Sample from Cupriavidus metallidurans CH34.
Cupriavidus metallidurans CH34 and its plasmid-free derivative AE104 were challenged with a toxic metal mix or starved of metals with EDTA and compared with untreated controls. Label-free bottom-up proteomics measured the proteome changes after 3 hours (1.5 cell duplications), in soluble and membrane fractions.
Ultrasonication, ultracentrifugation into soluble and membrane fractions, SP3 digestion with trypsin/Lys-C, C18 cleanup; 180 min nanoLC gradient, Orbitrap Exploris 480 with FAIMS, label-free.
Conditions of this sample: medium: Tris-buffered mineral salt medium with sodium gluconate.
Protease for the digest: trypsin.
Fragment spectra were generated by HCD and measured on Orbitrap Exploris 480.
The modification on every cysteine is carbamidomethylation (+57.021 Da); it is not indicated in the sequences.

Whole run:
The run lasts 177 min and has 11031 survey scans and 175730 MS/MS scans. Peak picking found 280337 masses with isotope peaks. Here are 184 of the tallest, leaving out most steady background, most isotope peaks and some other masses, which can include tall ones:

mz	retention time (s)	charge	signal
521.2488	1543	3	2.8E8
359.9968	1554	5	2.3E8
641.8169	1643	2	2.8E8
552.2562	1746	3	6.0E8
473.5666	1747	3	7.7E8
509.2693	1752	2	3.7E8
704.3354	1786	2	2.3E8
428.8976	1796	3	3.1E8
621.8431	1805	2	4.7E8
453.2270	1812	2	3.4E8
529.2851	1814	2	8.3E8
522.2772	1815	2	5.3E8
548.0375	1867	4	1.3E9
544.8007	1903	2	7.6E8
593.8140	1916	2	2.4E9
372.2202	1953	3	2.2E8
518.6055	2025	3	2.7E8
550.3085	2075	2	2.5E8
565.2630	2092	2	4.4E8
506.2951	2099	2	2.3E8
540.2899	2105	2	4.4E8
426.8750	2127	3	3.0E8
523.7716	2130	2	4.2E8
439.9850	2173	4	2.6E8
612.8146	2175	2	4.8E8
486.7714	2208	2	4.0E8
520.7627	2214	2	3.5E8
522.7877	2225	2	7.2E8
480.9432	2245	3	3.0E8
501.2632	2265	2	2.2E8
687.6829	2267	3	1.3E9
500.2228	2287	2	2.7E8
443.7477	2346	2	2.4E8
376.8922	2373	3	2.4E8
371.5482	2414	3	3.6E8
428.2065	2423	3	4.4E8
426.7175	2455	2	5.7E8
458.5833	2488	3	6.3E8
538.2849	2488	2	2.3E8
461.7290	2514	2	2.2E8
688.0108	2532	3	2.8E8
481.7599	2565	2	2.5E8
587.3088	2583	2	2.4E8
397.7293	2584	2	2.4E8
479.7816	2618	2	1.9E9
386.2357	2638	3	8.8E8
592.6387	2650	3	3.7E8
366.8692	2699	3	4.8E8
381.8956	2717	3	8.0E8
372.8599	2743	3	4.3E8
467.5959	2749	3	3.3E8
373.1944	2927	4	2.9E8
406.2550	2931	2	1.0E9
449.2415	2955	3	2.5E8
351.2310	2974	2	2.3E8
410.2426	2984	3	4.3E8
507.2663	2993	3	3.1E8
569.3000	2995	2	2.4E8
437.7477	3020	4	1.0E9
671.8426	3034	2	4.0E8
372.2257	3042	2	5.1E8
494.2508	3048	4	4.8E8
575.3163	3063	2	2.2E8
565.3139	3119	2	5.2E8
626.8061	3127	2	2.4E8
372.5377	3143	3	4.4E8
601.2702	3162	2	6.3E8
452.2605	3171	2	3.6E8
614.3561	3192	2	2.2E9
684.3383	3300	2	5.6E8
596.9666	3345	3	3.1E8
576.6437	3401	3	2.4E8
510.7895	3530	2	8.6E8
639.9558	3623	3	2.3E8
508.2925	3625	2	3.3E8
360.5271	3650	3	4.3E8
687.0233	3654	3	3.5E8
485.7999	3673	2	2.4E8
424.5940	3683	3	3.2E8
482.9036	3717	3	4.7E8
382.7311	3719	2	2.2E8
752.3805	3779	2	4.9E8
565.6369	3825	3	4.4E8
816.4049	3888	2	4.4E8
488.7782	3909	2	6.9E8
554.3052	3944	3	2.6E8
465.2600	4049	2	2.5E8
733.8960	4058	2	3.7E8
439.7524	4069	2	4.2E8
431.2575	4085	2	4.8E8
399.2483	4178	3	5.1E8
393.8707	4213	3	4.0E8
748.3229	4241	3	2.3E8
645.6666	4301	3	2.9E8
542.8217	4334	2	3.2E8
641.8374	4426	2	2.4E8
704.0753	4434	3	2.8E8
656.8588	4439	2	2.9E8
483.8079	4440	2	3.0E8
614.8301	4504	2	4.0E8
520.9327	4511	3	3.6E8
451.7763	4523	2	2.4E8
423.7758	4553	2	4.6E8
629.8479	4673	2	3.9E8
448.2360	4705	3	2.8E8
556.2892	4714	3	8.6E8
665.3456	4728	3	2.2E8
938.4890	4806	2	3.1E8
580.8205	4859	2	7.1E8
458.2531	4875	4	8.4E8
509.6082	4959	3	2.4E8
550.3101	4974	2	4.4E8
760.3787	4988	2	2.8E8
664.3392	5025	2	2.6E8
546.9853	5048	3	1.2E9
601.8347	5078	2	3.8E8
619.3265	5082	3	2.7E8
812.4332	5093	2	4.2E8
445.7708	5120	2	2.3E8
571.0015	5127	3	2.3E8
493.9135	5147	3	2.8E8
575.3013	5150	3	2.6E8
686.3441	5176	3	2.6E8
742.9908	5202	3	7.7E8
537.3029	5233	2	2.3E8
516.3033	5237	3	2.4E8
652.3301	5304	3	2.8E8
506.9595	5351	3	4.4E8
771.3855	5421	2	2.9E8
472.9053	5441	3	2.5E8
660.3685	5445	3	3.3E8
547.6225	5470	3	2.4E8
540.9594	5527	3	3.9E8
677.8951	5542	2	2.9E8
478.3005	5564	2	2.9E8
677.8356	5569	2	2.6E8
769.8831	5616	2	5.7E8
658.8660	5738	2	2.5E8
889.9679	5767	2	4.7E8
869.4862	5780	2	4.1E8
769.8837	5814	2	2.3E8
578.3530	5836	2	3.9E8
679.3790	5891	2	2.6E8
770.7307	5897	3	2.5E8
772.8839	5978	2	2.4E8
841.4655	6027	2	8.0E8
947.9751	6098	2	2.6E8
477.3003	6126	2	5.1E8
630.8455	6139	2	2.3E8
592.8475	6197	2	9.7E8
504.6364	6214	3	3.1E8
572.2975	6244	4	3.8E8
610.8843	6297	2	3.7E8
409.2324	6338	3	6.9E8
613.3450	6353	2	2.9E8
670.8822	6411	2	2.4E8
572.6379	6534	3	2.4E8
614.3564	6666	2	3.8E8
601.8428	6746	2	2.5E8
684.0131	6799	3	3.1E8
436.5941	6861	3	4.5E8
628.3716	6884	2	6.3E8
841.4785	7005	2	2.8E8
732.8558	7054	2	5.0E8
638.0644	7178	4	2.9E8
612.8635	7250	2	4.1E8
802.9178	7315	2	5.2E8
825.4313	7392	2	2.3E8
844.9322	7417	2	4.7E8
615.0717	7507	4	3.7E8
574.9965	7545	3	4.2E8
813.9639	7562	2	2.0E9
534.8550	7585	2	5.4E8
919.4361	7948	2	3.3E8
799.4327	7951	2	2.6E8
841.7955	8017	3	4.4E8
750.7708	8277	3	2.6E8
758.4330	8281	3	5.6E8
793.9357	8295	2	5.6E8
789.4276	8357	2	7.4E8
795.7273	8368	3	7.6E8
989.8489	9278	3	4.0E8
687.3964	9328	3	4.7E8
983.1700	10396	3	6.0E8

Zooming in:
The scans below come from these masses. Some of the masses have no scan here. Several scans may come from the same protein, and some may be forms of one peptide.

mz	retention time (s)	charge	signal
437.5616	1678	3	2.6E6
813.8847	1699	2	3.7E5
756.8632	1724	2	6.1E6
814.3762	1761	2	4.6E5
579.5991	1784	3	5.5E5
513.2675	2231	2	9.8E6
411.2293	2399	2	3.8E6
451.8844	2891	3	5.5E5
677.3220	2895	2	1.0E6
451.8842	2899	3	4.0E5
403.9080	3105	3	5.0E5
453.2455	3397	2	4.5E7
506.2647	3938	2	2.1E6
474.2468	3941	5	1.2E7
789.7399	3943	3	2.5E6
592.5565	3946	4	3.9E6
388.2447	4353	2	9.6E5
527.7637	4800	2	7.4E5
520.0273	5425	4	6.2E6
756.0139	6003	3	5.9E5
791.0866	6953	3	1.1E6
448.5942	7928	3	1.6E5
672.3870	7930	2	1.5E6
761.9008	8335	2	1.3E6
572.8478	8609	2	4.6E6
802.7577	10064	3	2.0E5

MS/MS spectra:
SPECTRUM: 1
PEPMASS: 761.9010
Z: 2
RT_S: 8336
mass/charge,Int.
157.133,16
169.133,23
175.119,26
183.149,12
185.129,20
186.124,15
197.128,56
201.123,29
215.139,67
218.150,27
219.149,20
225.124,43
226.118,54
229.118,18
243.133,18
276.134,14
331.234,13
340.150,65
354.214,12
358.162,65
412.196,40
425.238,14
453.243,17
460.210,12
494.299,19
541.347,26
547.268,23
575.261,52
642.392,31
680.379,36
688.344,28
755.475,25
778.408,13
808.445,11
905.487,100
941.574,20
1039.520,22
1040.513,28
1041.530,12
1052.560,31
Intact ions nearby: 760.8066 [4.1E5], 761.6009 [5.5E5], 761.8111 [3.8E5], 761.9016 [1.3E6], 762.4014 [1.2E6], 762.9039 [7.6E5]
Hits: {"ELDLFPQWYIAK": "99%"}
Ion assignments: 218.150 [y2]; 331.234 [y3]; 494.299 [y4]; 680.379 [y5]; 808.445 [y6]; 905.487 [y7]; 453.243 [y7++]; 1052.560 [y8]; 243.133 [b2]; 358.162 [b3]; 201.123 [y2-NH3]; 225.124 [b2-H2O]; 340.150 [b3-H2O]; 215.139 [a2]; 157.133 [int IA-CO]; 185.129 [int IA]; 226.118 [int PQ]; 229.118 [int LD]; 412.196 [int PQW]; 575.261 [int PQWY]; 688.344 [int PQWYI]

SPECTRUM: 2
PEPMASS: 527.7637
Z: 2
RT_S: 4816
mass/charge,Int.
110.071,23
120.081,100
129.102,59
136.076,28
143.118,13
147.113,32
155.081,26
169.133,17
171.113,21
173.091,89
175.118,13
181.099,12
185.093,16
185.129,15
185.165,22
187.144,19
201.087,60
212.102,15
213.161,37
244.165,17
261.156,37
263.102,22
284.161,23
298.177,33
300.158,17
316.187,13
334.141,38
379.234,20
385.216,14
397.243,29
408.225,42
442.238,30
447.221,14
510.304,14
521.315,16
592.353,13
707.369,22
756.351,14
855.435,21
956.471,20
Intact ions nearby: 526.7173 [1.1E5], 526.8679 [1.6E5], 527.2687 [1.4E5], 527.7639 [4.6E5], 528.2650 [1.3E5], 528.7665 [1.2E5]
Hits: {"AEFDALFNK": "99%"}
Ion assignments: 147.113 [y1]; 261.156 [y2]; 408.225 [y3]; 521.315 [y4]; 592.353 [y5]; 707.369 [y6]; 201.087 [b2]; 129.102 [y1-H2O]; 173.091 [a2]; 300.158 [int DAL]; 334.141 [int FDA]; 120.081 [Imm-F]

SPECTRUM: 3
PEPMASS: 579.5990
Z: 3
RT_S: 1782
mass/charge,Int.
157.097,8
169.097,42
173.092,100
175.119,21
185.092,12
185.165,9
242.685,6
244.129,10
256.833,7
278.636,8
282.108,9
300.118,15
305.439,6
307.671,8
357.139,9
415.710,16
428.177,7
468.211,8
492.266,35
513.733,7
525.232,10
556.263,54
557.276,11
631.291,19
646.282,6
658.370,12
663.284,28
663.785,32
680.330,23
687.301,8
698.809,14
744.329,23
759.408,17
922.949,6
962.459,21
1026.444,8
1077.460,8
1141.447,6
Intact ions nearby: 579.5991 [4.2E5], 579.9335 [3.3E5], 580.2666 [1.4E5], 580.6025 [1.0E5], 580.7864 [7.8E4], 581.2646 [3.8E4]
Hits: {"TAAPAPSDGPQGMPM[Oxidation]HR": "90%", "TAAPAPSDGPQGMPMH[Oxidation]R": "5%"}
These differ only in where the modification sits.
Ion assignments, assuming the first: 175.119 [y1]; 556.263 [y4]; 278.636 [y4++]; 687.301 [y5]; 744.329 [y6]; 513.733 [y9++]; 663.284 [y12++]; 698.809 [y13++]; 173.092 [b2]; 244.129 [b3]; 492.266 [y4-CH4SO]; 680.330 [y6-CH4SO]; 428.177 [y7-NH3++]; 962.459 [y9-CH4SO]; 631.291 [y12-CH4SO++]; 157.097 [int PS-CO]; 169.097 [int AP]; 185.092 [int PS]; 282.108 [int PSD-H2O]; 300.118 [int PSD]; 357.139 [int PSDG]; 468.211 [int PAPSD]; 525.232 [int PAPSDG]; 663.785 [y12++ 13C]

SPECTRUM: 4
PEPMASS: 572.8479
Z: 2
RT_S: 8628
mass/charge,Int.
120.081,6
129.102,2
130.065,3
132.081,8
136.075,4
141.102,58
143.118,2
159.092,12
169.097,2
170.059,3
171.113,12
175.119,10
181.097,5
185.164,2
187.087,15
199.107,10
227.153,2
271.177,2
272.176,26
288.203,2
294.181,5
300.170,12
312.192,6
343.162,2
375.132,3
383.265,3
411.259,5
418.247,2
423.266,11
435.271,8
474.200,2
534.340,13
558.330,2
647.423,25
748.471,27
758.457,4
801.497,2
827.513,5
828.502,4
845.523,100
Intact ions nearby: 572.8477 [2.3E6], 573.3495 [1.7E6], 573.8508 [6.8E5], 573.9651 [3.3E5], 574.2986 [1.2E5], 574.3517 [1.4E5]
Hits: {"LWPTLVFLR": "98%"}
Ion assignments: 175.119 [y1]; 288.203 [y2]; 435.271 [y3]; 534.340 [y4]; 647.423 [y5]; 748.471 [y6]; 845.523 [y7]; 423.266 [y7++]; 300.170 [b2]; 271.177 [y2-NH3]; 418.247 [y3-NH3]; 827.513 [y7-H2O]; 828.502 [y7-NH3]; 272.176 [a2]; 171.113 [int PT-CO]; 181.097 [int PT-H2O]; 199.107 [int PT]; 294.181 [int PTL-H2O]; 312.192 [int PTL]; 411.259 [int PTLV]; 558.330 [int PTLVF]; 120.081 [Imm-F]; 159.092 [Imm-W]

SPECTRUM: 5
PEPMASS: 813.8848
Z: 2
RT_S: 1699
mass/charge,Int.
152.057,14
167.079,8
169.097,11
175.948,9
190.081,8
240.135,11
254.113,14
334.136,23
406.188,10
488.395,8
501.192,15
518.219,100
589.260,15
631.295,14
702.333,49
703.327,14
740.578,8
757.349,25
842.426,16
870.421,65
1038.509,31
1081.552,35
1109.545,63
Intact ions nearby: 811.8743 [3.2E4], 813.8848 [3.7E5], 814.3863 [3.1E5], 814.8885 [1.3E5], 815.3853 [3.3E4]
Hits: {"HGPGGPGAAPAPAAPSSGGN": "90%"}
Ion assignments: 190.081 [y2]; 334.136 [y4]; 518.219 [y6]; 589.260 [y7]; 757.349 [y9]; 406.188 [b5]; 631.295 [b8]; 702.333 [b9]; 870.421 [b11]; 1038.509 [b13]; 1109.545 [b14]; 501.192 [y6-NH3]; 842.426 [a11]; 1081.552 [a14]; 169.097 [int AP]; 240.135 [int AAP]

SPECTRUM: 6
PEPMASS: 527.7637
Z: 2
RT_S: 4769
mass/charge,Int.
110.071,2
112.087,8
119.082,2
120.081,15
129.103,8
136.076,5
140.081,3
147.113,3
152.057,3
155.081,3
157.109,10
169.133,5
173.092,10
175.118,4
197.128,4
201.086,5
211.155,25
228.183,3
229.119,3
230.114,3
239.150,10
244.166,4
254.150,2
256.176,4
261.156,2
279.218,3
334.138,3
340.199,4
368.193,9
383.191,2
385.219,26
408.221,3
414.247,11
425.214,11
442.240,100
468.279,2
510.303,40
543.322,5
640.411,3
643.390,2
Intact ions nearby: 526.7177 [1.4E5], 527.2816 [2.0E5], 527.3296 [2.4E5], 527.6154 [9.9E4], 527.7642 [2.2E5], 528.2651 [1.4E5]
Same precursor as scan 2. Recurring here: that scan's b2, y1, y2 and y3.
Hits: {"AEFDALFNK": "90%"}
Ion assignments: 147.113 [y1]; 261.156 [y2]; 408.221 [y3]; 201.086 [b2]; 129.103 [y1-H2O]; 173.092 [a2]; 120.081 [Imm-F]

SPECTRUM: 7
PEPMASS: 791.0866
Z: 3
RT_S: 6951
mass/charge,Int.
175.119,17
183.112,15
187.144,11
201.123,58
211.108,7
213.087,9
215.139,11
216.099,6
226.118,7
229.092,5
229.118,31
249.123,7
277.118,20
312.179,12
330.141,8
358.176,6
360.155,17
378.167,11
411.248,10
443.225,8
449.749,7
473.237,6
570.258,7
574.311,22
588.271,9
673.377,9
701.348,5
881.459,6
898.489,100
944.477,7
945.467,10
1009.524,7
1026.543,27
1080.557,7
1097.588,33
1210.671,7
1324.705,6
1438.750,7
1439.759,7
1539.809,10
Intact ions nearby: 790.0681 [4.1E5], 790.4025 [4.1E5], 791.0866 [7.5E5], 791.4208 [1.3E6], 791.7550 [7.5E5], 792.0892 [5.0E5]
Hits: {"EVFETILTNNLAQPQVYVHR": "99%"}
Ion assignments: 175.119 [y1]; 312.179 [y2]; 411.248 [y3]; 574.311 [y4]; 673.377 [y5]; 898.489 [y7]; 449.749 [y7++]; 1026.543 [y8]; 1097.588 [y9]; 1210.671 [y10]; 1324.705 [y11]; 1438.750 [y12]; 1539.809 [y13]; 229.118 [b2]; 881.459 [y7-NH3]; 1009.524 [y8-NH3]; 1080.557 [y9-NH3]; 211.108 [b2-H2O]; 358.176 [b3-H2O]; 588.271 [b5-H2O]; 701.348 [b6-H2O]; 201.123 [a2]; 187.144 [int TI-CO]; 215.139 [int TI]; 216.099 [int TN]; 226.118 [int QP]; 229.092 [int NN]; 249.123 [int FE-CO]; 277.118 [int FE]; 330.141 [int TNN]; 360.155 [int FET-H2O]; 378.167 [int FET]; 443.225 [int LTNN]; 1439.759 [y12 13C]

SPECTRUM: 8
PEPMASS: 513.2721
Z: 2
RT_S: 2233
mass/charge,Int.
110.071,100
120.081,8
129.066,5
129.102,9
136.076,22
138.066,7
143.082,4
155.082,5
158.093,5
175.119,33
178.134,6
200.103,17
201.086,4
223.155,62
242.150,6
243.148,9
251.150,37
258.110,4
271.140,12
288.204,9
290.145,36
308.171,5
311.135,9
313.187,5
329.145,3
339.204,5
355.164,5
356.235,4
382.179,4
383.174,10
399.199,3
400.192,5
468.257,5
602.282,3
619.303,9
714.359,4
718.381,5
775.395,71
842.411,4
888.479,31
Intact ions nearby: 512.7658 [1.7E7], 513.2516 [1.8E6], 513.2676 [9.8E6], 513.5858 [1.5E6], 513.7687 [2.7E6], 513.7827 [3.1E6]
Hits: {"HLGVTLDDR": "99%"}
Ion assignments: 175.119 [y1]; 290.145 [y2]; 619.303 [y5]; 775.395 [y7]; 888.479 [y8]; 251.150 [b2]; 308.171 [b3]; 158.093 [y1-NH3]; 602.282 [y5-NH3]; 223.155 [a2]; 110.071 [Imm-H]

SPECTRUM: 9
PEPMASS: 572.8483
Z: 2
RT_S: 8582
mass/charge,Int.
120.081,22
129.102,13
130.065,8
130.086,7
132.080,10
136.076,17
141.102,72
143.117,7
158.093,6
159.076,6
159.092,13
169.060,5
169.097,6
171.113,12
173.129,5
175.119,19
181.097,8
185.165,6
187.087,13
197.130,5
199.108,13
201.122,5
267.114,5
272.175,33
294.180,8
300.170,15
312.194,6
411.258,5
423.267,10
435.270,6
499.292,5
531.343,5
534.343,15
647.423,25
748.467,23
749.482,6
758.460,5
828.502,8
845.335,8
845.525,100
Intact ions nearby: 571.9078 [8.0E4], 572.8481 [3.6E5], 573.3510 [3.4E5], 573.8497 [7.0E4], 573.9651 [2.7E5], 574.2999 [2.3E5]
Same precursor as scan 4. Shared peaks include that scan's b2, y1, y3, y4, y5, y6, y7 and y7++.
Hits: {"LWPTLVFLR": "99%"}
Ion assignments: 175.119 [y1]; 435.270 [y3]; 534.343 [y4]; 647.423 [y5]; 748.467 [y6]; 845.525 [y7]; 423.267 [y7++]; 300.170 [b2]; 158.093 [y1-NH3]; 828.502 [y7-NH3]; 272.175 [a2]; 171.113 [int PT-CO]; 181.097 [int PT-H2O]; 199.108 [int PT]; 294.180 [int PTL-H2O]; 312.194 [int PTL]; 411.258 [int PTLV]; 120.081 [Imm-F]; 159.092 [Imm-W]

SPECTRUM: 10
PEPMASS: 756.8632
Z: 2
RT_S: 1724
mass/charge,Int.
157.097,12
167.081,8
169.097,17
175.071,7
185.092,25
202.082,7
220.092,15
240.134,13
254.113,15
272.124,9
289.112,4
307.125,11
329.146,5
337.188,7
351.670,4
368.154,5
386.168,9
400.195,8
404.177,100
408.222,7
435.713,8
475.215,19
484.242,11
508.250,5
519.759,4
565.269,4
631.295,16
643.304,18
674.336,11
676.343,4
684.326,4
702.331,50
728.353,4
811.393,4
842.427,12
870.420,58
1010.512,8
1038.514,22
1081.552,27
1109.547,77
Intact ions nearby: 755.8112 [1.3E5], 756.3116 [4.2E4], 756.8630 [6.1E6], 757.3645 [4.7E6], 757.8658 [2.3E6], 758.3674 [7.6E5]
Relative to scan 5, the neutral mass is about 114.04 Da lighter. The peaks in common include that scan's b8, b9, b11, b13 and b14. Moved by the same mass: that scan's y4 to 220.092 (y3 here), y6 to 404.177 (y5 here), y7 to 475.215 (y6 here), y9 to 643.304 (y8 here).
Hits: {"HGPGGPGAAPAPAAPSSGG": "99%"}
Ion assignments: 220.092 [y3]; 307.125 [y4]; 404.177 [y5]; 475.215 [y6]; 643.304 [y8]; 811.393 [y10]; 631.295 [b8]; 702.331 [b9]; 351.670 [b9++]; 400.195 [b10++]; 870.420 [b11]; 435.713 [b11++]; 484.242 [b12++]; 1038.514 [b13]; 519.759 [b13++]; 1109.547 [b14]; 202.082 [y3-H2O]; 289.112 [y4-H2O]; 386.168 [y5-H2O]; 684.326 [b9-H2O]; 674.336 [a9]; 842.427 [a11]; 1010.512 [a13]; 1081.552 [a14]; 157.097 [int PS-CO]; 167.081 [int PS-H2O]; 169.097 [int AP]; 175.071 [int SS]; 185.092 [int PS]; 240.134 [int AAP]; 254.113 [int PSS-H2O]; 272.124 [int PSS]; 329.146 [int PSSG]; 337.188 [int APAP]; 408.222 [int PAPAA]

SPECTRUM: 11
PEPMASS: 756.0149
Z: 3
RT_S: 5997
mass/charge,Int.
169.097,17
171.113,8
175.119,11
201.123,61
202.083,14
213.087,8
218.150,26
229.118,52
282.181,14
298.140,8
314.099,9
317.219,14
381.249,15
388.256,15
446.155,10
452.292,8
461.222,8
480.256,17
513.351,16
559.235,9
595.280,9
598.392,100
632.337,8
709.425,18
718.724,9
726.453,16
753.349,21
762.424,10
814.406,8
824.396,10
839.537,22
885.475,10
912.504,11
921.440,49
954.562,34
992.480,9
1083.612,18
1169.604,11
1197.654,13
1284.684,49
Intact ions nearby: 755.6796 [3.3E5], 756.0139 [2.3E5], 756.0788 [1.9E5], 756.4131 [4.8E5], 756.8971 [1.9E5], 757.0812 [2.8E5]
Hits: {"LGAAWSIDPDSCAPASADASFR via the M+1 peak": "90%"}
Ion assignments: 175.119 [y1]; 480.256 [y4]; 595.280 [y5]; 298.140 [y5++]; 753.349 [y7]; 824.396 [y8]; 921.440 [y9]; 461.222 [y9++]; 992.480 [y10]; 171.113 [b2]; 814.406 [b8]

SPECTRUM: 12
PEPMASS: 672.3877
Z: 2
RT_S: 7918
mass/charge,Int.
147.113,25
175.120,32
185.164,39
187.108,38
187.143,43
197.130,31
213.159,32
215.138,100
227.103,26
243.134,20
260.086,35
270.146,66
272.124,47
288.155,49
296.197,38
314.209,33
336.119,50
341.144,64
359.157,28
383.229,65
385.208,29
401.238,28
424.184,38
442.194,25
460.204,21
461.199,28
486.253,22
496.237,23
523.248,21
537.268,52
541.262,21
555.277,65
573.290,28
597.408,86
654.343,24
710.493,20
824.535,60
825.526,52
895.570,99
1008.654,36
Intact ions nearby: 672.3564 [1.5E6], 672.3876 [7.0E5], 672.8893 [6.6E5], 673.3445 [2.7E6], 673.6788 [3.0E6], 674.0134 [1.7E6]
Hits: {"DGYLANLPLVLR": "99%"}
Ion assignments: 175.120 [y1]; 597.408 [y5]; 710.493 [y6]; 824.535 [y7]; 895.570 [y8]; 1008.654 [y9]; 336.119 [b3]

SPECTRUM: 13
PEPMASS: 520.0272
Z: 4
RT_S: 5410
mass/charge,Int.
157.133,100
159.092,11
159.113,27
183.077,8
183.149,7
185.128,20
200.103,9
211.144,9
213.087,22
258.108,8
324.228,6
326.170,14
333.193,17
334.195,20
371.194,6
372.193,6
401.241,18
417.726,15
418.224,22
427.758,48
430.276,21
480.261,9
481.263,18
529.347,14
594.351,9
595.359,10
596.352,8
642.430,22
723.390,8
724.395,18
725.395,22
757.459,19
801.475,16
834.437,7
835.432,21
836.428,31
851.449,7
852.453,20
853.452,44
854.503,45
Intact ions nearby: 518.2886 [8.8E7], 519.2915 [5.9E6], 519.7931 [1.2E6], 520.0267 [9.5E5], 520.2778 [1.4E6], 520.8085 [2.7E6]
Hits: {"AQPLIEEAFGGYPAIHHVK": "60%"}
Ion assignments: 801.475 [y7]; 401.241 [y7++]; 834.437 [y15++]; 200.103 [b2]; 852.453 [b8]; 183.077 [b2-NH3]; 835.432 [b8-NH3]
Likely interfering peptide: SVPDLVALAR, charge 2, m/z 520.81; its peaks: 430.276 [y4]; 529.347 [y5]; 642.430 [y6]; 757.459 [y7]

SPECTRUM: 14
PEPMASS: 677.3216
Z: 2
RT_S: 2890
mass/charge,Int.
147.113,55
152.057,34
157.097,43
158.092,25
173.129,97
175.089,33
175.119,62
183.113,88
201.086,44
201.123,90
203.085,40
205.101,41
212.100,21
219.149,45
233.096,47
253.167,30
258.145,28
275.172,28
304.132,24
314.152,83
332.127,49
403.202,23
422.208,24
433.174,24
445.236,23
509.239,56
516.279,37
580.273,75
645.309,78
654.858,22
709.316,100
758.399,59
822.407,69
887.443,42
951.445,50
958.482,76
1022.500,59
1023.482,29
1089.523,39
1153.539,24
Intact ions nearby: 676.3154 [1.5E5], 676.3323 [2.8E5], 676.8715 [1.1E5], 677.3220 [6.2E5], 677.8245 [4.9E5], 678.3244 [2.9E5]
Hits: {"VTMAEIEASM[Oxidation]QK": "99%"}
Ion assignments: 147.113 [y1]; 275.172 [y2]; 422.208 [y3]; 509.239 [y4]; 580.273 [y5]; 709.316 [y6]; 822.407 [y7]; 951.445 [y8]; 1153.539 [y10]; 201.123 [b2]; 403.202 [b4]; 258.145 [y2-NH3]; 516.279 [y5-CH4SO]; 887.443 [y8-CH4SO]; 958.482 [y9-CH4SO]; 1089.523 [y10-CH4SO]; 183.113 [b2-H2O]; 314.152 [b3-H2O]; 173.129 [a2]; 175.089 [int MA-CO]; 201.086 [int AE]; 203.085 [int MA]; 205.101 [int TM-CO]; 233.096 [int TM]; 304.132 [int TMA]; 332.127 [int MAE]; 433.174 [int TMAE]

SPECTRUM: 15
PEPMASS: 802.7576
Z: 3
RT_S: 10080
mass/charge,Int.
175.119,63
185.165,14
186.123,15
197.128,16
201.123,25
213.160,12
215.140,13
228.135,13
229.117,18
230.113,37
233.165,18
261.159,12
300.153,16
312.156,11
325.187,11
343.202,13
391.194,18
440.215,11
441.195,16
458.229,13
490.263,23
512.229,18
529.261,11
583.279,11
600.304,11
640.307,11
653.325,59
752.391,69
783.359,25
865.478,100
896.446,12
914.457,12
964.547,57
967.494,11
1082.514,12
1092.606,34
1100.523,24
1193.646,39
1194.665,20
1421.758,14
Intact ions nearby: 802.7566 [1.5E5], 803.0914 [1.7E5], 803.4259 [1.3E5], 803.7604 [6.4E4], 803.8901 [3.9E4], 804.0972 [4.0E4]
Hits: {"QTLDAAGGSLADLTQVIVYVTDR": "99%"}
Ion assignments: 175.119 [y1]; 391.194 [y3]; 490.263 [y4]; 653.325 [y5]; 752.391 [y6]; 865.478 [y7]; 964.547 [y8]; 1092.606 [y9]; 1193.646 [y10]; 1421.758 [y12]; 230.113 [b2]; 343.202 [b3]; 458.229 [b4]; 529.261 [b5]; 600.304 [b6]; 914.457 [b10]; 1100.523 [b12]; 325.187 [b3-H2O]; 440.215 [b4-H2O]; 441.195 [b4-NH3]; 512.229 [b5-NH3]; 583.279 [b6-NH3]; 783.359 [b9-H2O]; 896.446 [b10-H2O]; 967.494 [b11-H2O]; 1082.514 [b12-H2O]; 185.165 [int VI-CO]; 197.128 [int TL-H2O]; 201.123 [int SL]; 213.160 [int VI]; 215.140 [int TL]; 228.135 [int QV]; 229.117 [int LD]; 300.153 [int LDA]

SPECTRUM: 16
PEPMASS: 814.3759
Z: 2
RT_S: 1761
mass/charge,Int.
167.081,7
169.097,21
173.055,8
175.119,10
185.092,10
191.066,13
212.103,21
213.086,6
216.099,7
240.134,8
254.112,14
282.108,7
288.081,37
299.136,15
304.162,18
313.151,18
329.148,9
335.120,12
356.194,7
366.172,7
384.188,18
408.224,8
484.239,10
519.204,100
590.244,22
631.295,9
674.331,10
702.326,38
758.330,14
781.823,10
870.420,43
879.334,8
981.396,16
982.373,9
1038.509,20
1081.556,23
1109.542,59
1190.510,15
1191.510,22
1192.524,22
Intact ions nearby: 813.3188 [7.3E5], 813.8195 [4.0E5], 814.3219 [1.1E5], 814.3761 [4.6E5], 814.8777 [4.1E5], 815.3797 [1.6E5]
Against scan 5, the neutral mass is about 0.98 Da heavier. The peaks in common include scan 5's b8, b9, b11, b13 and b14. Shifted by that mass: that scan's y2 to 191.066, y4 to 335.120, y6 to 519.204, y7 to 590.244, y9 to 758.330.
Hits: {"HGPGGPGAAPAPAAPSSGGN[Deamidated]": "90%"}
Ion assignments: 191.066 [y2]; 335.120 [y4]; 519.204 [y6]; 590.244 [y7]; 758.330 [y9]; 631.295 [b8]; 702.326 [b9]; 870.420 [b11]; 484.239 [b12++]; 1038.509 [b13]; 1109.542 [b14]; 173.055 [y2-H2O]; 674.331 [a9]; 1081.556 [a14]; 167.081 [int PS-H2O]; 169.097 [int AP]; 185.092 [int PS]; 212.103 [int GPG]; 240.134 [int AAP]; 408.224 [int PAPAA]

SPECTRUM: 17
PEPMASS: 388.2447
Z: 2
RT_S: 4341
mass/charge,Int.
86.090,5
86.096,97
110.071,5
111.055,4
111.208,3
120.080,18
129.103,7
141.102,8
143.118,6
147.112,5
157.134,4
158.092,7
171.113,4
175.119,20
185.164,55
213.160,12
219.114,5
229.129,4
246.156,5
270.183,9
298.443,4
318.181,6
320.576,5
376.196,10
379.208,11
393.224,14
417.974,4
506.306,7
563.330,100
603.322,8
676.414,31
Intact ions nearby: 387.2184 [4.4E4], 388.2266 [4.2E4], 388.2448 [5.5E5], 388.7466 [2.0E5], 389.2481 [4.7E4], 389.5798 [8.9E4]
Hits: {"VLGIFAR": "99%"}
Ion assignments: 175.119 [y1]; 246.156 [y2]; 393.224 [y3]; 506.306 [y4]; 563.330 [y5]; 676.414 [y6]; 213.160 [b2]; 270.183 [b3]; 158.092 [y1-NH3]; 229.129 [y2-NH3]; 376.196 [y3-NH3]; 185.164 [a2]; 143.118 [int LG-CO]; 171.113 [int LG]; 219.114 [int FA]; 318.181 [int GIF]; 86.096 [Imm-L/I]; 120.080 [Imm-F]

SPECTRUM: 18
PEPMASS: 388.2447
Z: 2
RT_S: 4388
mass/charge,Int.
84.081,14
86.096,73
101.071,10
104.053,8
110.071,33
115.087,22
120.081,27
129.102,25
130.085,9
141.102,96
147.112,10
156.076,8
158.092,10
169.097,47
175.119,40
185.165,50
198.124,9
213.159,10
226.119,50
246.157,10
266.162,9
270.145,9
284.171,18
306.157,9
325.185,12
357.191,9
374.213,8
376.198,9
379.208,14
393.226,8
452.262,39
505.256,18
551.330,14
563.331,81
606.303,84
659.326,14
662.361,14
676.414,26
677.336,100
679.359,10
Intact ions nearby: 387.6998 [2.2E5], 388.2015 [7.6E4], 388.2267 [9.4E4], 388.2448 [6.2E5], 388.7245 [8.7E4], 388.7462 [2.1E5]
Same precursor as scan 17. Shared peaks include that scan's b2, y1, y2, y3, y5 and y6.
Hits: {"VLGIFAR": "99%"}
Ion assignments: 175.119 [y1]; 246.157 [y2]; 393.226 [y3]; 563.331 [y5]; 676.414 [y6]; 213.159 [b2]; 158.092 [y1-NH3]; 376.198 [y3-NH3]; 185.165 [a2]; 86.096 [Imm-L/I]; 120.081 [Imm-F]

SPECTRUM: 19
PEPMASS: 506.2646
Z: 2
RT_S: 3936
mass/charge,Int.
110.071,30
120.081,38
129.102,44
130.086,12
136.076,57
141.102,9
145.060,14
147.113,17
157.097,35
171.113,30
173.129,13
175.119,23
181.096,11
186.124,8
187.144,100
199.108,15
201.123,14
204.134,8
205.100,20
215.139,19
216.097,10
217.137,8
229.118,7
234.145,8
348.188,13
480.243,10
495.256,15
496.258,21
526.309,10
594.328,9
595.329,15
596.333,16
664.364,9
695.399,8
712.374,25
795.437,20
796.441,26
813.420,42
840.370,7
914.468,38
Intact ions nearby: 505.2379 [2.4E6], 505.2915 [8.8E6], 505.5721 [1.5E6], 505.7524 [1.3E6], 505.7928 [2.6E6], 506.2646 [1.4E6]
Hits: {"PTTGETHLR": "99%"}
Ion assignments: 175.119 [y1]; 526.309 [y4]; 712.374 [y6]; 813.420 [y7]; 914.468 [y8]; 199.108 [b2]; 181.096 [b2-H2O]; 171.113 [a2]; 110.071 [Imm-H]

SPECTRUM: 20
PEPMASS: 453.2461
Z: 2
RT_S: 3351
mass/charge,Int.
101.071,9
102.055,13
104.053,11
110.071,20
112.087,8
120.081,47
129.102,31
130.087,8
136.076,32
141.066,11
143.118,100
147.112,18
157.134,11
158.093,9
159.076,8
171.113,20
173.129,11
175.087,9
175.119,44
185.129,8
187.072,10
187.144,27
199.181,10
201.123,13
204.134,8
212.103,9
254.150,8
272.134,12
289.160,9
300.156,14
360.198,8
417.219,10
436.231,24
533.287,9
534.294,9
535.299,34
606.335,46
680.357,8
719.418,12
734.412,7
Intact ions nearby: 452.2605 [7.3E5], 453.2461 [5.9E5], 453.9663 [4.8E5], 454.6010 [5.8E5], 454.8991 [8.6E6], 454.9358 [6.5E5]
Hits: {"ADLAVFNR": "98%"}
Ion assignments: 175.119 [y1]; 289.160 [y2]; 436.231 [y3]; 535.299 [y4]; 606.335 [y5]; 719.418 [y6]; 187.072 [b2]; 300.156 [b3]; 158.093 [y1-NH3]; 272.134 [y2-NH3]; 159.076 [a2]; 112.087 [Imm-R-NH3]; 120.081 [Imm-F]

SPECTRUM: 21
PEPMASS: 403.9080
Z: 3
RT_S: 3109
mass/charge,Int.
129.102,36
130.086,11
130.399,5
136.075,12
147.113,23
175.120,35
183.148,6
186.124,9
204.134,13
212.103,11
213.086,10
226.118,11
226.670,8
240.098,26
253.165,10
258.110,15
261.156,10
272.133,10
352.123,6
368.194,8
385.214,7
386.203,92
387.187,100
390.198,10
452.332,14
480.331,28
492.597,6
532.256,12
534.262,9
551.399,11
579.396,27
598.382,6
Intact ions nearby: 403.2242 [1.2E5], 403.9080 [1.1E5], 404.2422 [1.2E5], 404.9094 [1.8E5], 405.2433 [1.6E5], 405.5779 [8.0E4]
Hits: unidentified

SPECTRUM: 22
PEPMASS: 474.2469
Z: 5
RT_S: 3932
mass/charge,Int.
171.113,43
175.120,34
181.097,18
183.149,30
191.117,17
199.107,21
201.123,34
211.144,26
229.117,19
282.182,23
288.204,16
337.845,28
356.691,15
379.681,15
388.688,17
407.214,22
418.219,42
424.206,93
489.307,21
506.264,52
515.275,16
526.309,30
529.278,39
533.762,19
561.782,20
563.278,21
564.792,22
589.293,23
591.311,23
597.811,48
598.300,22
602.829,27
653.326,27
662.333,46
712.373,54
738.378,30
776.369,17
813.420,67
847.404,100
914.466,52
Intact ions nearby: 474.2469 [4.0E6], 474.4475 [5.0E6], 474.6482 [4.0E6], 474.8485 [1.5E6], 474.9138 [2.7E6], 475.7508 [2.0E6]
Relative to scan 19, this peptide measures about 1355.68 Da heavier. Recurring here: scan 19's y1, y4, y6, y7 and y8.
Hits: {"SHDHLSVAPLAVEPTTGETHLR": "99%"}
Ion assignments: 175.120 [y1]; 288.204 [y2]; 526.309 [y4]; 712.373 [y6]; 356.691 [y6++]; 813.420 [y7]; 407.214 [y7++]; 914.466 [y8]; 506.264 [y9++]; 337.845 [y9+++]; 776.369 [b7]; 388.688 [b7++]; 847.404 [b8]; 424.206 [b8++]; 529.278 [b10++]; 564.792 [b11++]; 561.782 [y10-H2O++]; 379.681 [b7-H2O++]; 171.113 [int VA]; 181.097 [int PT-H2O]; 183.149 [int PL-CO]; 199.107 [int PT]; 201.123 [int LS]; 211.144 [int PL]; 229.117 [int VE]; 282.182 [int APL]

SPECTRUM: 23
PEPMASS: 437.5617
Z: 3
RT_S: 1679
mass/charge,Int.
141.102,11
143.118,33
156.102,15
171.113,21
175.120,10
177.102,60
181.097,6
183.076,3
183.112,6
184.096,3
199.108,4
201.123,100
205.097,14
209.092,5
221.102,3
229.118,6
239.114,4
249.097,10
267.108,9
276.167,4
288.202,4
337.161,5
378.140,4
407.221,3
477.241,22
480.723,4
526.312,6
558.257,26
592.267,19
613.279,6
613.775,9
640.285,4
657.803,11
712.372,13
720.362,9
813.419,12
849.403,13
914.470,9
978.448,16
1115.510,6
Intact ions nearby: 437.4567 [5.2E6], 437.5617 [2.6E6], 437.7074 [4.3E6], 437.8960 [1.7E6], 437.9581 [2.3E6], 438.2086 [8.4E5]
Relative to scan 19, the neutral mass is about 299.15 Da heavier. Shared peaks include scan 19's y1, y4, y6, y7 and y8.
Hits: {"AVEPTTGETHLR": "99%"}
Ion assignments: 175.120 [y1]; 288.202 [y2]; 526.312 [y4]; 712.372 [y6]; 813.419 [y7]; 407.221 [y7++]; 914.470 [y8]; 171.113 [b2]; 143.118 [a2]

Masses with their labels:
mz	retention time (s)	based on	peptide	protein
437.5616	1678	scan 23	AVEPTTGETHLR	rpmF
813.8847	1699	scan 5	HGPGGPGAAPAPAAPSSGGN	Ca2+ sensor (EF-Hand superfamily) (Q1LHX4)
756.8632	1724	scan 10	HGPGGPGAAPAPAAPSSGG	Ca2+ sensor (EF-Hand superfamily) (Q1LHX4)
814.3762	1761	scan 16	HGPGGPGAAPAPAAPSSGGN[Deamidated]	Ca2+ sensor (EF-Hand superfamily) (Q1LHX4)
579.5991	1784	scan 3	TAAPAPSDGPQGMPM[Oxidation]HR (site uncertain)	Ca2+ sensor (EF-Hand superfamily) (Q1LHX4)
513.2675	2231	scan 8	HLGVTLDDR	Predicted phosphotransferase to Ser/Thr protein kinases (Q1LRA5)
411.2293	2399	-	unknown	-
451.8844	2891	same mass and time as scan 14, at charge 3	VTMAEIEASM[Oxidation]QK	Ca2+ sensor (EF-Hand superfamily) (Q1LHX4)
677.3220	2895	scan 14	VTMAEIEASM[Oxidation]QK	Ca2+ sensor (EF-Hand superfamily) (Q1LHX4)
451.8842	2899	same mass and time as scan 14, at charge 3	VTMAEIEASM[Oxidation]QK	Ca2+ sensor (EF-Hand superfamily) (Q1LHX4)
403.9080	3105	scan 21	unknown	-
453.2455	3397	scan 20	ADLAVFNR	Endoribonuclease L-PSP (Q1LEX1)
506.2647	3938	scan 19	PTTGETHLR	rpmF
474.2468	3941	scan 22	SHDHLSVAPLAVEPTTGETHLR	rpmF
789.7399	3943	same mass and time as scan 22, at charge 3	SHDHLSVAPLAVEPTTGETHLR	rpmF
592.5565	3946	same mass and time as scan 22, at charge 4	SHDHLSVAPLAVEPTTGETHLR	rpmF
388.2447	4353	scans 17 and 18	VLGIFAR	Predicted phosphotransferase to Ser/Thr protein kinases (Q1LRA5)
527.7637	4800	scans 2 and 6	AEFDALFNK	Ca2+ sensor (EF-Hand superfamily) (Q1LHX4)
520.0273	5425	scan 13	AQPLIEEAFGGYPAIHHVK (uncertain)	Thiol-disulfide isomerase/thioredoxin (Q1LDJ1), if the peptide is right
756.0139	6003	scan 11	LGAAWSIDPDSCAPASADASFR via the M+1 peak	Predicted phosphotransferase to Ser/Thr protein kinases (Q1LRA5)
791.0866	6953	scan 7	EVFETILTNNLAQPQVYVHR	Predicted phosphotransferase to Ser/Thr protein kinases (Q1LRA5)
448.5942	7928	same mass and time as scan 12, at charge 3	DGYLANLPLVLR	Predicted phosphotransferase to Ser/Thr protein kinases (Q1LRA5)
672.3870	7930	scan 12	DGYLANLPLVLR	Predicted phosphotransferase to Ser/Thr protein kinases (Q1LRA5)
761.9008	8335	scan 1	ELDLFPQWYIAK	Predicted phosphotransferase to Ser/Thr protein kinases (Q1LRA5)
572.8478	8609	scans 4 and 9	LWPTLVFLR	Thiol-disulfide isomerase/thioredoxin (Q1LDJ1)
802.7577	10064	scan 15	QTLDAAGGSLADLTQVIVYVTDR	Endoribonuclease L-PSP (Q1LEX1)

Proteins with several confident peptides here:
- Scans 1, 7, 8, 11, 12, 17 and 18: 6 peptides of Predicted phosphotransferase to Ser/Thr protein kinases (Rmet_0435, Q1LRA5). These scans cover residues 24-45, 155-175, 182-201, 290-296 and 304-315 of its 348 residues.
- Scans 2, 3, 5, 6, 10, 14 and 16: 5 peptides of Ca2+ sensor (EF-Hand superfamily) (Rmet_3380, Q1LHX4). These scans cover residues 40-56, 84-92, 167-178 and 190-209 of its 209 residues.
- Scans 15 and 20: 2 peptides of Endoribonuclease L-PSP (Rmet_4440, Q1LEX1). These scans cover residues 73-103 of its 140 residues.
- Scans 19, 22 and 23: 3 peptides of Large ribosomal subunit protein bL32 (rpmF, Q1LKL7). These scans cover residues 18-39 of its 59 residues.